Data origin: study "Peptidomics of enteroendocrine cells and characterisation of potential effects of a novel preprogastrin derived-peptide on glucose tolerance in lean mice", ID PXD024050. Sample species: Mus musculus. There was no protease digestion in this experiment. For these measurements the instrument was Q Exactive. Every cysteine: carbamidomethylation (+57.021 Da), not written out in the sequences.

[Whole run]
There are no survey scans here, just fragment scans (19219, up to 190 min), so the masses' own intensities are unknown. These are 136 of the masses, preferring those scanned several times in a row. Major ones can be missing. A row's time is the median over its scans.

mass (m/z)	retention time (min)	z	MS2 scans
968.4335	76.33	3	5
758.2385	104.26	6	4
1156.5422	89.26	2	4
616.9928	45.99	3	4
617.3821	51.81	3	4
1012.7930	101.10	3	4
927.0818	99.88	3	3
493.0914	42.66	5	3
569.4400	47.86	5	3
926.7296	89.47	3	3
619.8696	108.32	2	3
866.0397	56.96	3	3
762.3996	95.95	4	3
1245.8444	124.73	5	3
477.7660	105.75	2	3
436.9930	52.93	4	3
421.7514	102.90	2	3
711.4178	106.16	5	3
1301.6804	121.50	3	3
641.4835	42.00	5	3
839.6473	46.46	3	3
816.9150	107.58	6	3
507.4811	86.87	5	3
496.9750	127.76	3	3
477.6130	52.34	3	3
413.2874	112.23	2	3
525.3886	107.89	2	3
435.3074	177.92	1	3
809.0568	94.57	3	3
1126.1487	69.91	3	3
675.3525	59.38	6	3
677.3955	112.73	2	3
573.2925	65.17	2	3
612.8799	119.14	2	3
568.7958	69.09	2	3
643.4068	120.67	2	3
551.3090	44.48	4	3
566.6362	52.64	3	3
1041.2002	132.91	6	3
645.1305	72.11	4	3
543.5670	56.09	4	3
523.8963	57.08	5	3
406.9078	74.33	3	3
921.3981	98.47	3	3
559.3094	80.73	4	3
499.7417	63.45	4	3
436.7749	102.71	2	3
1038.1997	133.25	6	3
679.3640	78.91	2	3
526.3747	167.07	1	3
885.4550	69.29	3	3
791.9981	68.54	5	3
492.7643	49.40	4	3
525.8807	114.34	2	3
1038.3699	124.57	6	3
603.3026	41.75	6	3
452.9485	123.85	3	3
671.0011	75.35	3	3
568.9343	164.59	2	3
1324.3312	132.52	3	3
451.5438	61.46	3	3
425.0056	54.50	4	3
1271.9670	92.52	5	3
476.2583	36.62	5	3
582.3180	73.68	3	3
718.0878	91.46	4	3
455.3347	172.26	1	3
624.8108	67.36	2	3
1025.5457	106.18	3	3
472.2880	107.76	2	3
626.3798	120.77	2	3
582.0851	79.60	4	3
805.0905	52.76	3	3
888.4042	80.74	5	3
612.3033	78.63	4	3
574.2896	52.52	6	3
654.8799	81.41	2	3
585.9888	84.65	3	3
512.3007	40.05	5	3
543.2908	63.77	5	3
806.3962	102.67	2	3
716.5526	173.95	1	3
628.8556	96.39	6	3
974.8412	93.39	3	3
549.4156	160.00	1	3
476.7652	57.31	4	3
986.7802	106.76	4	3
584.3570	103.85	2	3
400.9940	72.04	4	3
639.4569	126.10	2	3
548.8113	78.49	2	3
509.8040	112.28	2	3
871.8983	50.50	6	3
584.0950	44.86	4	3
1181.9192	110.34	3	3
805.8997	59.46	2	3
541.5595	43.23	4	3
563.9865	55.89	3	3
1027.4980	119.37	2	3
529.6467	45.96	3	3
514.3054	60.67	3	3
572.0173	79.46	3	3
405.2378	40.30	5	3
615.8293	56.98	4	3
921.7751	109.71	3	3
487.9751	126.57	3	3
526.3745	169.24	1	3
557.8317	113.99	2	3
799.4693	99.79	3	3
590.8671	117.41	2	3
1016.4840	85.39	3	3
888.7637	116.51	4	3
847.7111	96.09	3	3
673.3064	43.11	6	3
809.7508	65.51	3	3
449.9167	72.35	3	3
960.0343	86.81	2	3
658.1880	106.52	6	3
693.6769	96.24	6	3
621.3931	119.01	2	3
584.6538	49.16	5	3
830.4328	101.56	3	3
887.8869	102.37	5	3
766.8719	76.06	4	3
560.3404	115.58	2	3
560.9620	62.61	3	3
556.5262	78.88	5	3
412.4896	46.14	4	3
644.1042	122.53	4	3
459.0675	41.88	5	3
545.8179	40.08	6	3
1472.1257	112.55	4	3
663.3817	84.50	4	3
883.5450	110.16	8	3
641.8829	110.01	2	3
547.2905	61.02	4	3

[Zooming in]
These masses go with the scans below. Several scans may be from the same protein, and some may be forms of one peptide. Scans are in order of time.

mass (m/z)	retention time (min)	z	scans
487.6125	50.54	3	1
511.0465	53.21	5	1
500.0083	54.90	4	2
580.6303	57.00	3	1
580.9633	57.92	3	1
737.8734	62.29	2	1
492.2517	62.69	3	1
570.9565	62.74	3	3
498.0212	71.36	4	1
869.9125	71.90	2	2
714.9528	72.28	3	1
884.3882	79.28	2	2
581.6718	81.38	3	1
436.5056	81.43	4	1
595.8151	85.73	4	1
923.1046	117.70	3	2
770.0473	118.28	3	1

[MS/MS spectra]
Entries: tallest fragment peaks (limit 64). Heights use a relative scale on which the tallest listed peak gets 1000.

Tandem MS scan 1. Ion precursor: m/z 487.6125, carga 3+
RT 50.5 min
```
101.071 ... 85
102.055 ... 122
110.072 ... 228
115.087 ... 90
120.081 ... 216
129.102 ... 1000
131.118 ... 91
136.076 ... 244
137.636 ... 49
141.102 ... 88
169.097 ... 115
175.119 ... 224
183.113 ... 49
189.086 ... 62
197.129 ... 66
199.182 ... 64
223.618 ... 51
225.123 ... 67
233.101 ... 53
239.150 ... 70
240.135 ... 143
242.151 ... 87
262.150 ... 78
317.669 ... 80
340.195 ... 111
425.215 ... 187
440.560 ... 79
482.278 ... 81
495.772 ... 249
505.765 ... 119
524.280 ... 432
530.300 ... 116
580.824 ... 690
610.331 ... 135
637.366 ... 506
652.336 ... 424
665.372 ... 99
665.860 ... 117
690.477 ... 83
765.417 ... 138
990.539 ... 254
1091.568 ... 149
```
Hits:
1) IQKTPQIQVYSR 99%
Identified fragments:
- 101.07: immonium Q
- 136.08: immonium Y
- 175.12: y1
- 225.12: b2-NH3
- 242.15: b2
- 262.15: y2
- 317.67: y5-H2O 2+
- 340.20: b6-NH3 2+
- 425.22: y3
- 495.77: y8 2+
- 524.28: y4
- 652.34: y5
- 665.37: y11-H2O 2+
- 665.86: y11-NH3 2+
- 765.42: y6
- 990.54: y8
- 1091.57: y9

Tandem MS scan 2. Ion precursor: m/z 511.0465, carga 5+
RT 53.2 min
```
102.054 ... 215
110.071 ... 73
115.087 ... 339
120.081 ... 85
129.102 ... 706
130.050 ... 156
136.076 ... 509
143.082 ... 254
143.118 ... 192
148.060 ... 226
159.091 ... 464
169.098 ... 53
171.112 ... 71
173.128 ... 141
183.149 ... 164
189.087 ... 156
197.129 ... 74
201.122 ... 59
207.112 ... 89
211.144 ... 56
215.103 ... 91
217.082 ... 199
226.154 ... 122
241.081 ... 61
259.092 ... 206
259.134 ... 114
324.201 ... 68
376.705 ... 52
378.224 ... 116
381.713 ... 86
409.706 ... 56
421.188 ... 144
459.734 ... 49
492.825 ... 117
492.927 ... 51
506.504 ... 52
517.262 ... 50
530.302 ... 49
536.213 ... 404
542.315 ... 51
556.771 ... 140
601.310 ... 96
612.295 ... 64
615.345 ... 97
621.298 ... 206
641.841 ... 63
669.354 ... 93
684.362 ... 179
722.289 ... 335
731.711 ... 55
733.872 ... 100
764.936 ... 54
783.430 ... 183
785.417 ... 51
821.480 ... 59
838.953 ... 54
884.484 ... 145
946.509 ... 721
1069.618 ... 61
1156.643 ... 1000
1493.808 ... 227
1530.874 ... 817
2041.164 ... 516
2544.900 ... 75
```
Hits:
1) ACRVKHASMAEPKTVYWDRDM 90%
Identified fragments:
- 102.05: immonium E
- 110.07: immonium H
- 136.08: immonium Y
- 159.09: immonium W
- 376.71: b6 2+
- 421.19: y3
- 536.21: y4
- 556.77: b10 2+
- 612.30: b11-H2O 2+
- 615.35: b5
- 621.30: b11 2+
- 722.29: y5
- 733.87: b13 2+

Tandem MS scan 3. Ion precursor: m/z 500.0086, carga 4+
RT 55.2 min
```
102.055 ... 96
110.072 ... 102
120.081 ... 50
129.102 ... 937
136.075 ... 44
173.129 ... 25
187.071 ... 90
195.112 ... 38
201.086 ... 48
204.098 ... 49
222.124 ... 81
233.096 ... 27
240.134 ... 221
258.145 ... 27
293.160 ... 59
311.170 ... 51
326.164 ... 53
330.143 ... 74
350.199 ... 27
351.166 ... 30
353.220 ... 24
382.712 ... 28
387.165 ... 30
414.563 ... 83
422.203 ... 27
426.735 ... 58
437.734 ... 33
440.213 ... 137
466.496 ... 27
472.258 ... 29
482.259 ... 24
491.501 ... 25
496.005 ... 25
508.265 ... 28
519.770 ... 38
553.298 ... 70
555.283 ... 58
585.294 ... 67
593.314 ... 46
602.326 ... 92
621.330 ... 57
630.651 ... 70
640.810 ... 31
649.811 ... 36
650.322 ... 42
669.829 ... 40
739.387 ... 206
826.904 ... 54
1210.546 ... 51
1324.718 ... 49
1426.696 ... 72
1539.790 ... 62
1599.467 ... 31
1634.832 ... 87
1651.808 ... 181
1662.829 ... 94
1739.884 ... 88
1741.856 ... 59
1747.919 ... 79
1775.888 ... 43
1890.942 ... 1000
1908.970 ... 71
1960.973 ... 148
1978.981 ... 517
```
Hits:
1) EKAEIKEMGEIHRELNA 99%
Identified fragments:
- 102.06: a1
- 110.07: immonium H
- 187.07: y2-NH3
- 201.09: internal AE
- 204.10: y2
- 240.13: b2-H2O
- 258.15: b2
- 311.17: b3-H2O
- 350.20: b6 2+
- 426.74: y7 2+
- 440.21: b4-H2O
- 482.26: y8-H2O 2+
- 519.77: y9 2+
- 553.30: b5-H2O
- 585.29: y10 2+
- 602.33: y5
- 640.81: y11-H2O 2+
- 649.81: y11 2+
- 739.39: y6
- 1426.70: y12
- 1539.79: y13
- 1651.81: y14-NH3
- 1662.83: b14-H2O
- 1739.88: y15
- 1775.89: b15-H2O
- 1890.94: b16-NH3

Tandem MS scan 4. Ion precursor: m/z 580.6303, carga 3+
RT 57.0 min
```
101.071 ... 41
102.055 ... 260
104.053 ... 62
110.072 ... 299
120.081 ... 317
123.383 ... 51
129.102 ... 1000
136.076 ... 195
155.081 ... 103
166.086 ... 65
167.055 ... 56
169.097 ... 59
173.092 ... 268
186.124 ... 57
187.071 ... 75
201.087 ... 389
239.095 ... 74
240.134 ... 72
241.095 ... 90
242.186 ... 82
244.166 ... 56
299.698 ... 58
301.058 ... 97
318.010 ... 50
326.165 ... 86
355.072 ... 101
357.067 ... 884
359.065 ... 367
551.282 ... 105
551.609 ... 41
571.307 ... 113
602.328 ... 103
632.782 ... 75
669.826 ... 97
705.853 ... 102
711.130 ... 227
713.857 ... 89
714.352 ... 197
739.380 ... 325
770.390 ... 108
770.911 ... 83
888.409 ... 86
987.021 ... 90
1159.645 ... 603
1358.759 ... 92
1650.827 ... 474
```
Hits:
1) AEIKEMGEIHRELNA 99%
Identified fragments:
- 102.06: immonium E
- 104.05: immonium M
- 110.07: immonium H
- 173.09: a2
- 187.07: y2-NH3
- 201.09: b2
- 571.31: b5
- 602.33: y5
- 713.86: y12 2+
- 739.38: y6
- 770.39: y13 2+
- 888.41: b8
- 1650.83: b14

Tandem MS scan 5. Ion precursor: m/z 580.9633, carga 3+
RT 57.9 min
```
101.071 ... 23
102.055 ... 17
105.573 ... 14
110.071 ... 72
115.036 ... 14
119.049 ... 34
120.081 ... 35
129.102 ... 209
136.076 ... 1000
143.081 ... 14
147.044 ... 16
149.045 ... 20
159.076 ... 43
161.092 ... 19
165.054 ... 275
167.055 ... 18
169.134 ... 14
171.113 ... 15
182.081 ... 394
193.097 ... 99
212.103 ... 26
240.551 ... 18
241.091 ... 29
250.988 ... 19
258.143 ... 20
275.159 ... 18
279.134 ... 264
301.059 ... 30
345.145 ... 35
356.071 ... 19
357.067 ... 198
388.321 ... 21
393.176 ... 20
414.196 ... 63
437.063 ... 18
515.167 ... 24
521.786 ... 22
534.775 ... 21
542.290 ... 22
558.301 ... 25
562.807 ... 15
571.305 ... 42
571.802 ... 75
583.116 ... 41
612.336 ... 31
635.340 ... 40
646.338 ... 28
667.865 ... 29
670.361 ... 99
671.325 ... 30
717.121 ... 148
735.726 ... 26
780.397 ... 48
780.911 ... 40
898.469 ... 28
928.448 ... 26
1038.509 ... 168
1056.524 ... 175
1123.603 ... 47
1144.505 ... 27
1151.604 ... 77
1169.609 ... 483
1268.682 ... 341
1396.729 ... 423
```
Hits:
1) KPRPTSCQTLVAGYY 90%
Identified fragments:
- 101.07: immonium Q
- 136.08: immonium Y
- 171.11: internal VA
- 182.08: y1
- 345.15: y2
- 670.36: b12 2+
- 780.40: b14 2+
- 1038.51: b9-H2O
- 1056.52: b9
- 1144.51: y10-NH3
- 1151.60: b10-H2O
- 1169.61: b10
- 1268.68: b11
- 1396.73: b13

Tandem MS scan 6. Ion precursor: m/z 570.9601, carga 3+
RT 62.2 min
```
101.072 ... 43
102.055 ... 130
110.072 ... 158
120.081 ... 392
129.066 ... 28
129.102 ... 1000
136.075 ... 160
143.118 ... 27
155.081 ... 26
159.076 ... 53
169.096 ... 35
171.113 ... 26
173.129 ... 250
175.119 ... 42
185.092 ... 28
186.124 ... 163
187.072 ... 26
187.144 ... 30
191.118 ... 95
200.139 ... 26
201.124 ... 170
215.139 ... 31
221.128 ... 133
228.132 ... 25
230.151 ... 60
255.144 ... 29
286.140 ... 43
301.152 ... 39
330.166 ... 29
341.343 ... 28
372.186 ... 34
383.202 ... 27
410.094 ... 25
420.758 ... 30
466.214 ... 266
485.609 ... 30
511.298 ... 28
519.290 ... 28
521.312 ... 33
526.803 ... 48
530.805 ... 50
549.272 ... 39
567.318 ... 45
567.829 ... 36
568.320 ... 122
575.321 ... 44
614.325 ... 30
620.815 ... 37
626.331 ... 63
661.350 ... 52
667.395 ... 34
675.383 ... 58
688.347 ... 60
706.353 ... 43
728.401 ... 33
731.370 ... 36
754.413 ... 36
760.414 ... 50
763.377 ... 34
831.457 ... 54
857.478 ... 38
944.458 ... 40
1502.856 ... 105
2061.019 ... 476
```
Hits:
1) GKDAVEDLESVGKGAVH 99%
Identified fragments:
- 102.06: immonium E
- 110.07: immonium H
- 169.10: b2-NH3
- 186.12: b2
- 255.14: y2
- 301.15: b3
- 372.19: b4
- 383.20: y4
- 511.30: y5
- 568.32: y6
- 620.82: y12 2+
- 661.35: y13-H2O 2+
- 667.40: y7
- 754.41: y8
- 763.38: y15 2+

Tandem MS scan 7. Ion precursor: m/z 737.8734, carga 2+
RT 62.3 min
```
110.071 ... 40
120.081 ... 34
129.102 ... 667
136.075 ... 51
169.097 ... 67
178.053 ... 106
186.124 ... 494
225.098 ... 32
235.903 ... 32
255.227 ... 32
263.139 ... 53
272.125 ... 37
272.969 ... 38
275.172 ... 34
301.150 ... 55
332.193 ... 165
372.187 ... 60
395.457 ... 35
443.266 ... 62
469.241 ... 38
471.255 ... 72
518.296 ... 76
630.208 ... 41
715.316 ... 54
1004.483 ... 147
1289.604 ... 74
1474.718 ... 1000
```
Against scan 6, the neutral mass is about 236.13 Da lighter. The peaks in common include scan 6's b2, b3 and b4. Moved by the same mass: that scan's y5 to 275.17 (y3 here), y6 to 332.19 (y4 here), y8 to 518.30 (y6 here).
Hits:
1) GKDAVEDLESVGKGA 99%
Identified fragments:
- 169.10: b2-NH3
- 186.12: b2
- 275.17: y3
- 301.15: b3
- 332.19: y4
- 372.19: b4
- 471.26: b5
- 518.30: y6
- 715.32: b7
- 1004.48: y10
- 1289.60: y13

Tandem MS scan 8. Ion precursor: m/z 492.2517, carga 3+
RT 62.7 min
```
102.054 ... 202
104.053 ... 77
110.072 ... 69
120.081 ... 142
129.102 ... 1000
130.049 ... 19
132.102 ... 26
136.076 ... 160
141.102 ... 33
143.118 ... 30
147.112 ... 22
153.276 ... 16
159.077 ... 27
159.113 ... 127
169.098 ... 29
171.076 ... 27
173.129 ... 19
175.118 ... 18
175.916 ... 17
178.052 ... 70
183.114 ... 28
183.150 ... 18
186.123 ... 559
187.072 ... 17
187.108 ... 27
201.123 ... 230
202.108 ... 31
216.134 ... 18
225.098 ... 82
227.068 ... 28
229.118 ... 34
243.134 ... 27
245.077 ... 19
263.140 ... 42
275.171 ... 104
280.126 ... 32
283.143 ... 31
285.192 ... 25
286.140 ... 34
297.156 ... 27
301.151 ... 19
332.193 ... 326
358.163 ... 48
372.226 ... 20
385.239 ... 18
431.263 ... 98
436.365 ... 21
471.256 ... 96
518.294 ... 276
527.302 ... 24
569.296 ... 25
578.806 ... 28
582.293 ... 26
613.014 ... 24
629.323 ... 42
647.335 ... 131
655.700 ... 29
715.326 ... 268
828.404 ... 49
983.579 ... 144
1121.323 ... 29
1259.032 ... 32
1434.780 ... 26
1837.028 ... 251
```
Same neutral mass as scan 7, in a different charge state and at about the same time. The peaks in common include that scan's b2, b3, b5, b7, y3, y4 and y6.
Hits:
1) GKDAVEDLESVGKGA 99%
Identified fragments:
- 102.05: immonium E
- 169.10: b2-NH3
- 186.12: b2
- 216.13: y5 2+
- 275.17: y3
- 283.14: b3-H2O
- 285.19: internal VGK
- 286.14: internal DAV
- 301.15: b3
- 332.19: y4
- 358.16: b7 2+
- 372.23: internal SVGK
- 431.26: y5
- 471.26: b5
- 518.29: y6
- 582.29: b6-H2O
- 629.32: y7-H2O
- 647.34: y7
- 715.33: b7
- 828.40: b8

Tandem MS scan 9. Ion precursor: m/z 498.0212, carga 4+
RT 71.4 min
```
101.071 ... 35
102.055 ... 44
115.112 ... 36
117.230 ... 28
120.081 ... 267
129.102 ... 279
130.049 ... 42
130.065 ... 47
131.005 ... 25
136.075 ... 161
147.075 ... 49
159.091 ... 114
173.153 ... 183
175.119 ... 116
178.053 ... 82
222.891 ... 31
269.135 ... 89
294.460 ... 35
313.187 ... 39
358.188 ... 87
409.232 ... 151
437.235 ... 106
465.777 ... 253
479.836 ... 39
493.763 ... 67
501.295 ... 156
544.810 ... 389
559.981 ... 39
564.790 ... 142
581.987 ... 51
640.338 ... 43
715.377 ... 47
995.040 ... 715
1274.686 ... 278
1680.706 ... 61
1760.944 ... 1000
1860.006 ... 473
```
Hits:
1) [Acetyl]-SVSRKDWSALSSLARQR 99%
Identified fragments:
- 101.07: immonium Q
- 102.06: a1
- 130.05: b1
- 159.09: immonium W
- 175.12: y1
- 358.19: b6 2+
- 409.23: y7 2+
- 465.78: y8 2+
- 493.76: p-NH3 4+
- 501.30: y9 2+
- 544.81: y10 2+
- 715.38: b6
- 1274.69: y11
- 1760.94: y15
- 1860.01: y16

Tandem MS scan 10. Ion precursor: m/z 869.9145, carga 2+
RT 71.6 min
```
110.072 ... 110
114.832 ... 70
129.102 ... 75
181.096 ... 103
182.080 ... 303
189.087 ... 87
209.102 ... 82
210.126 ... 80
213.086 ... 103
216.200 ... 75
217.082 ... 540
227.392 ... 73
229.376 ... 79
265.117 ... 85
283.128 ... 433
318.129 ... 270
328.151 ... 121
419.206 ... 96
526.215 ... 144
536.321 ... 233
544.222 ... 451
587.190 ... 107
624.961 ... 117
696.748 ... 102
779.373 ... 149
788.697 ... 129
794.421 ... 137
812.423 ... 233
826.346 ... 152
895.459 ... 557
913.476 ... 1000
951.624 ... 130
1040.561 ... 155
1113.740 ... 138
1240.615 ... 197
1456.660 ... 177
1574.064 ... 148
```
Hits:
1) ILAHTEFTPTETDTY 90%
Identified fragments:
- 110.07: immonium H
- 182.08: y1
- 189.09: internal TD-CO
- 209.10: internal AH
- 217.08: internal TD
- 265.12: y2-H2O
- 283.13: y2
- 318.13: internal TDT
- 328.15: internal PTE
- 536.32: b5
- 544.22: internal PTETD
- 779.37: b14 2+
- 794.42: b7-H2O
- 812.42: b7
- 826.35: y7
- 895.46: b8-H2O
- 913.48: b8
- 1240.62: b11

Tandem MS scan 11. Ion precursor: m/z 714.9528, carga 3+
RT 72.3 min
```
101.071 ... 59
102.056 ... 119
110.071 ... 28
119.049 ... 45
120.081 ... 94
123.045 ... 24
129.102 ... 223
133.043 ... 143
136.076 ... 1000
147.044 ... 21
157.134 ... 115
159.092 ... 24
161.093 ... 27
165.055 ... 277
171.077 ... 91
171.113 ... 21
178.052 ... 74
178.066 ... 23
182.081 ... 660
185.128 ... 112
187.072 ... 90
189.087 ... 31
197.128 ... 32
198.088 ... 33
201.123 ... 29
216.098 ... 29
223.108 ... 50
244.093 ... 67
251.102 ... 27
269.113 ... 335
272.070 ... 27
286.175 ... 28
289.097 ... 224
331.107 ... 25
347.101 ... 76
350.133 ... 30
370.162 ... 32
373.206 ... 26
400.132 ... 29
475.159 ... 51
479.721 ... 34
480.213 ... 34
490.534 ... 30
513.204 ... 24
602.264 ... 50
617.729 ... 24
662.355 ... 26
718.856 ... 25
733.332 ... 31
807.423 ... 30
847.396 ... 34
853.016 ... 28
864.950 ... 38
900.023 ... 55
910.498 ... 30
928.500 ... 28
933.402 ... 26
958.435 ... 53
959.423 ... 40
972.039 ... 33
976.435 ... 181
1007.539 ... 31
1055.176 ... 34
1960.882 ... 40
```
Hits:
1) LATSCSLNEYGECQCTSY 90%
Identified fragments:
- 101.07: immonium Q
- 102.06: immonium E
- 133.04: immonium C(cam)
- 136.08: immonium Y
- 157.13: a2
- 161.09: internal TS-CO
- 171.08: internal TS-H2O
- 182.08: y1
- 185.13: b2
- 187.07: internal GE
- 189.09: internal TS
- 201.12: internal SL
- 216.10: internal NE-CO
- 244.09: internal NE
- 251.10: y2-H2O
- 269.11: y2
- 286.18: b3
- 289.10: internal CQ
- 347.10: internal GEC
- 350.13: internal EYG
- 370.16: y3
- 373.21: b4
- 475.16: internal GECQ
- 602.26: b6-H2O
- 847.40: b8
- 958.44: b9-H2O
- 959.42: b9-NH3
- 976.44: b9

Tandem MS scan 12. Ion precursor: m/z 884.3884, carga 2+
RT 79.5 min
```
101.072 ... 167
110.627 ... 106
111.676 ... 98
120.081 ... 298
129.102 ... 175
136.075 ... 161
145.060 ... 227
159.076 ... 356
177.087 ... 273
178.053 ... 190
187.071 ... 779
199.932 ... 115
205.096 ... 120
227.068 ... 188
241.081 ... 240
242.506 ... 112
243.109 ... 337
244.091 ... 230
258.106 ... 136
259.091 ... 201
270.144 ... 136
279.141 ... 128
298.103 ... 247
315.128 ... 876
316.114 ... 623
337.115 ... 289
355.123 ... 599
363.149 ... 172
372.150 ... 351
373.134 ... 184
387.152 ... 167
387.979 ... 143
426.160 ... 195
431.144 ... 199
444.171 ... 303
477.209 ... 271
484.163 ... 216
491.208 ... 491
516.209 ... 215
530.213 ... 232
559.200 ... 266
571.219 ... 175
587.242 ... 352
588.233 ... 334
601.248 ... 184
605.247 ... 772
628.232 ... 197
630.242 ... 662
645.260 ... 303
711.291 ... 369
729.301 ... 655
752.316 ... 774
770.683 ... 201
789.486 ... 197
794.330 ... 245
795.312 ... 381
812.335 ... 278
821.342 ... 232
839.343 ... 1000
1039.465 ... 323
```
Hits:
1) GEEDQAVSISFGGQEGSA 99%
Identified fragments:
- 101.07: immonium Q
- 120.08: immonium F
- 145.06: internal GS
- 159.08: a2
- 177.09: y2
- 187.07: b2
- 205.10: internal FG
- 241.08: internal EE-H2O
- 243.11: internal GGQ
- 244.09: internal DQ
- 258.11: internal QE
- 259.09: internal EE
- 298.10: b3-H2O
- 315.13: internal DQA
- 316.11: b3
- 355.12: internal EDQ-H2O
- 363.15: y4
- 372.15: internal GGQE
- 373.13: internal EDQ
- 431.14: b4
- 444.17: internal EDQA
- 491.21: y5
- 530.21: y6-H2O
- 559.20: b5
- 587.24: y7-H2O
- 588.23: y7-NH3
- 605.25: y7
- 630.24: b6
- 711.29: b7-H2O
- 729.30: b7
- 752.32: y8
- 821.34: y9-H2O
- 839.34: y9
- 1039.47: y11

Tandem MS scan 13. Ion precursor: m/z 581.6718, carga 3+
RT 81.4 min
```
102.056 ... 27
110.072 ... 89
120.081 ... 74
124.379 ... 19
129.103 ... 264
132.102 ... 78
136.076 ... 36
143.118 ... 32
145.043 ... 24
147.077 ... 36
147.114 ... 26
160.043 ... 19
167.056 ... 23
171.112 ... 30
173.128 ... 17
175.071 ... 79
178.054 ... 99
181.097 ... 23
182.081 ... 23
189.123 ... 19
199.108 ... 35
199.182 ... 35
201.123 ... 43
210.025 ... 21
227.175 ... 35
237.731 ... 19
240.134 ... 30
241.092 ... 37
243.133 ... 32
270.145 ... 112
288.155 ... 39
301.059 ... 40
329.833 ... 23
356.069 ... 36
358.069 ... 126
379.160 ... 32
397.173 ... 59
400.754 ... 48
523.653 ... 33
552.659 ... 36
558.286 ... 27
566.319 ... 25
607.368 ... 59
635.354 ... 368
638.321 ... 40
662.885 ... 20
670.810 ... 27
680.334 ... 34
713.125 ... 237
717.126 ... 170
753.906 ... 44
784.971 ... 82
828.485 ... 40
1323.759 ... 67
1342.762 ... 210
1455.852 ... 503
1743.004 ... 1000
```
Hits:
1) SSLLEKGLDGAKKAVGGL 90%
Identified fragments:
- 102.06: immonium E
- 132.10: y1
- 147.08: a2
- 171.11: y2-H2O
- 175.07: b2
- 189.12: y2
- 270.15: b3-H2O
- 288.16: b3
- 400.75: y9 2+
- 523.65: y16 3+
- 552.66: y17 3+
- 607.37: y13 2+
- 662.89: y14-H2O 2+
- 784.97: y16 2+
- 828.49: b8
- 1342.76: y14
- 1455.85: y15
- 1743.00: p

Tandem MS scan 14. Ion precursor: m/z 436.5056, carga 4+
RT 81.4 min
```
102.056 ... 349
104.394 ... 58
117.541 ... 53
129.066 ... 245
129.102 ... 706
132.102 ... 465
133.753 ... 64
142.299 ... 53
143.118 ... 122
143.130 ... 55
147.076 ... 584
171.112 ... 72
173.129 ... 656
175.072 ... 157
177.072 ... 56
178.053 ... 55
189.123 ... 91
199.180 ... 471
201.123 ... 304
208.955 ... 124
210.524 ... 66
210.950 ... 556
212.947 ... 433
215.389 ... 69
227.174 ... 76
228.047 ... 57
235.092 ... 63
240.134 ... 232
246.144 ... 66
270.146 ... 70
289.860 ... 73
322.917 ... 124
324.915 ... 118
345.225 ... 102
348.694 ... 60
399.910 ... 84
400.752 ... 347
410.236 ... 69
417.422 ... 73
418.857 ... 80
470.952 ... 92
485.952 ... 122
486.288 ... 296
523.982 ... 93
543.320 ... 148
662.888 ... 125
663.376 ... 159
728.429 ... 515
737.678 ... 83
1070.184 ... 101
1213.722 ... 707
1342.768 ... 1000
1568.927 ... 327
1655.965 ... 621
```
The same neutral mass as scan 13, in a different charge state and at about the same time. Recurring here: that scan's b2, y1, y2, y9 2+ and y14.
Hits:
1) SSLLEKGLDGAKKAVGGL 99%
Identified fragments:
- 102.06: immonium E
- 129.07: internal GA
- 132.10: y1
- 147.08: a2
- 171.11: y2-H2O
- 173.13: internal SL-CO
- 175.07: b2
- 189.12: y2
- 199.18: internal LL-CO
- 201.12: internal SL
- 227.17: internal LL
- 246.14: y3
- 270.15: b3-H2O
- 400.75: y9 2+
- 485.95: y15 3+
- 543.32: y12 2+
- 662.89: y14-H2O 2+
- 663.38: y14-NH3 2+
- 728.43: y15 2+
- 1213.72: y13
- 1342.77: y14
- 1568.93: y16
- 1655.97: y17

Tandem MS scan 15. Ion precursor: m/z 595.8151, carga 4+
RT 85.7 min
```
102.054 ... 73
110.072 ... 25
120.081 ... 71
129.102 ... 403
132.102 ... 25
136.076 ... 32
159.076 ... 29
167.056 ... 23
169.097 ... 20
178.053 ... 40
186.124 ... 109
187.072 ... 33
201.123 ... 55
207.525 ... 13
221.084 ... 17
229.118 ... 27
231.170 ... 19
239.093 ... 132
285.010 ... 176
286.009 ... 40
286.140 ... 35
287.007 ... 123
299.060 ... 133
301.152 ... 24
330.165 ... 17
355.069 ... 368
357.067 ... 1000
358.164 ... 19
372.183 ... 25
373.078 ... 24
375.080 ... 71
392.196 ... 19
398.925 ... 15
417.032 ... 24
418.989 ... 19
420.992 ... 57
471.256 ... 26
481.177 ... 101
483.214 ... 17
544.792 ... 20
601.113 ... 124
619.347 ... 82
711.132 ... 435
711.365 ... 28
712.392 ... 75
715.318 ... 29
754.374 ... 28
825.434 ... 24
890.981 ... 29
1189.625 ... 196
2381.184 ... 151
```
Relative to scan 6, this peptide measures about 669.37 Da heavier. The peaks in common include that scan's b2, b3 and b4.
Hits:
1) GKDAVEDLESVGKGAVHDVKDVL 90%
Identified fragments:
- 102.05: immonium E
- 110.07: immonium H
- 132.10: y1
- 169.10: b2-NH3
- 186.12: b2
- 231.17: y2
- 301.15: b3
- 358.16: b7 2+
- 372.18: b4
- 471.26: b5
- 619.35: y12 2+
- 712.39: y14 2+
- 715.32: b7
- 825.43: y7
- 890.98: y17 2+

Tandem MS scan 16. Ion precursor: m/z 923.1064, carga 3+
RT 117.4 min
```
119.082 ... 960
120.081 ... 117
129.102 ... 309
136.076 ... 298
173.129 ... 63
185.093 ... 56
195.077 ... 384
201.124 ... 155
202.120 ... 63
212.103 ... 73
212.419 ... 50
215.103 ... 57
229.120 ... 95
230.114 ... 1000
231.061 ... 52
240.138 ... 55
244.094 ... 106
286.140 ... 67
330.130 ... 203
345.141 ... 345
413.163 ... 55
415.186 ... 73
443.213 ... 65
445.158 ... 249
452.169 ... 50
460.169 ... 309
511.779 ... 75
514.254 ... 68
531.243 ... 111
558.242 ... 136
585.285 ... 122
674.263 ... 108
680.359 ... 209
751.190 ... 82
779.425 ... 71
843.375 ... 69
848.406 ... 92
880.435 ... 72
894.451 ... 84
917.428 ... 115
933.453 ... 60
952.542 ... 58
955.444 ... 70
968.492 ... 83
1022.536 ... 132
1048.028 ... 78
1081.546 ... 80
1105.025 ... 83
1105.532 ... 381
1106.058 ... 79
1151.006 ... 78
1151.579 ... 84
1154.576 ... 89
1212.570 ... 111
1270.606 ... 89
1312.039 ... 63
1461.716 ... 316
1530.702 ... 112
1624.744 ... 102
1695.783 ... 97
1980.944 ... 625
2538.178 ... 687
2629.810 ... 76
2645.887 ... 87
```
Hits:
1) TQDDVDIADVAYYFEKDVKGESLF 99%
Identified fragments:
- 120.08: immonium F
- 136.08: immonium Y
- 173.13: internal SL-CO
- 201.12: internal SL
- 202.12: a2
- 212.10: b2-H2O
- 215.10: internal DV
- 230.11: b2
- 231.06: internal DD
- 244.09: internal QD
- 286.14: internal ADV
- 330.13: internal DDV
- 345.14: b3
- 443.21: internal DVDI
- 460.17: b4
- 511.78: y9 2+
- 674.26: b6
- 680.36: y6
- 779.43: y7
- 848.41: y14 2+
- 894.45: y8
- 917.43: p-NH3 3+
- 955.44: y16 2+
- 1022.54: y9
- 1105.03: y19 2+
- 1151.58: y10
- 1154.58: y20 2+
- 1461.72: y12
- 1695.78: y14
- 1980.94: y17
- 2538.18: y22

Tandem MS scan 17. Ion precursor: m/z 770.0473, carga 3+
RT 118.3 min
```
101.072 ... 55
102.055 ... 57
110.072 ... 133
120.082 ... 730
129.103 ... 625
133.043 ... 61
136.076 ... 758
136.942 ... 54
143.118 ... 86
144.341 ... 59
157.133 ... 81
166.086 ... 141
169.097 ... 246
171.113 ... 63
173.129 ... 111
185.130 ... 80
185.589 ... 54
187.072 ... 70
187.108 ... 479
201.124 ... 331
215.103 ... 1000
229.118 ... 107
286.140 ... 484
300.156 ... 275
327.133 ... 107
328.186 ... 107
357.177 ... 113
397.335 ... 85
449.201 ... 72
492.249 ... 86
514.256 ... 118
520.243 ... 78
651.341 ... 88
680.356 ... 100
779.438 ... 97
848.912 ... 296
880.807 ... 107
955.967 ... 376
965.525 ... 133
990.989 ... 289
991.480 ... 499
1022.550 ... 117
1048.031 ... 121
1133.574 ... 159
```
Compared with scan 16, the neutral mass is about 459.18 Da lighter. Recurring here: scan 16's y6, y7 and y9.
Hits:
1) VDIADVAYYFEKDVKGESLF 90%
Identified fragments:
- 102.06: immonium E
- 120.08: immonium F
- 136.08: immonium Y
- 143.12: internal VA-CO
- 157.13: internal IA-CO
- 166.09: y1
- 171.11: internal VA
- 173.13: internal SL-CO
- 185.13: internal IA
- 187.07: internal AD
- 187.11: a2
- 201.12: internal SL
- 215.10: b2
- 229.12: internal DI
- 286.14: internal ADV
- 300.16: internal DIA
- 327.13: internal YY
- 328.19: b3
- 357.18: internal ADVA
- 449.20: internal DVAY
- 514.26: b5
- 520.24: internal FEKD
- 680.36: y6
- 779.44: y7
- 990.99: y17 2+
- 1022.55: y9
- 1133.57: y10-H2O

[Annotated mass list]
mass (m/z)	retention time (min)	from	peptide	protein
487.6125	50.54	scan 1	IQKTPQIQVYSR	B2m
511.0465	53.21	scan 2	ACRVKHASMAEPKTVYWDRDM	B2m
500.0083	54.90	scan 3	EKAEIKEMGEIHRELNA	Epcam
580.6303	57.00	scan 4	AEIKEMGEIHRELNA	Epcam
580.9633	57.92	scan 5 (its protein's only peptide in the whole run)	KPRPTSCQTLVAGYY	Muc2 (rests on one peptide)
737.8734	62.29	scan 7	GKDAVEDLESVGKGA	DCD of Homo sapiens, a contaminant
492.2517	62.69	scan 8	GKDAVEDLESVGKGA	DCD of Homo sapiens, a contaminant
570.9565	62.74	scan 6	GKDAVEDLESVGKGAVH	DCD of Homo sapiens, a contaminant
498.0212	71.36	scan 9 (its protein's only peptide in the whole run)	[Acetyl]-SVSRKDWSALSSLARQR	Lad1 (rests on one peptide)
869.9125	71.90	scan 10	ILAHTEFTPTETDTY	B2m
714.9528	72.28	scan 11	LATSCSLNEYGECQCTSY	Epcam
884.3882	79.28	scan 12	GEEDQAVSISFGGQEGSA	Defa5 (or a close relative)
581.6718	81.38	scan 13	SSLLEKGLDGAKKAVGGL	DCD of Homo sapiens, a contaminant
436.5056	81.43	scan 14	SSLLEKGLDGAKKAVGGL	DCD of Homo sapiens, a contaminant
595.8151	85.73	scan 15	GKDAVEDLESVGKGAVHDVKDVL	DCD of Homo sapiens, a contaminant
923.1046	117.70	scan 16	TQDDVDIADVAYYFEKDVKGESLF	Epcam
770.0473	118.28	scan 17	VDIADVAYYFEKDVKGESLF	Epcam

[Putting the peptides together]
- Scans 1, 2 and 10: 3 peptides of Beta-2-microglobulin (B2m, P01887). These scans cover residues 21-32 and 84-119 of its 119 residues.
- Scans 3, 4, 11, 16 and 17: 5 peptides of Epithelial cell adhesion molecule (Epcam, Q99JW5). These scans cover residues 34-51, 203-226 and 299-315 of its 315 residues.
- Scans 6, 7, 8, 13, 14 and 15: 4 peptides of Dermcidin (DCD, P81605, Homo sapiens), a common contaminant. These scans cover residues 63-80 and 84-106 of its 110 residues.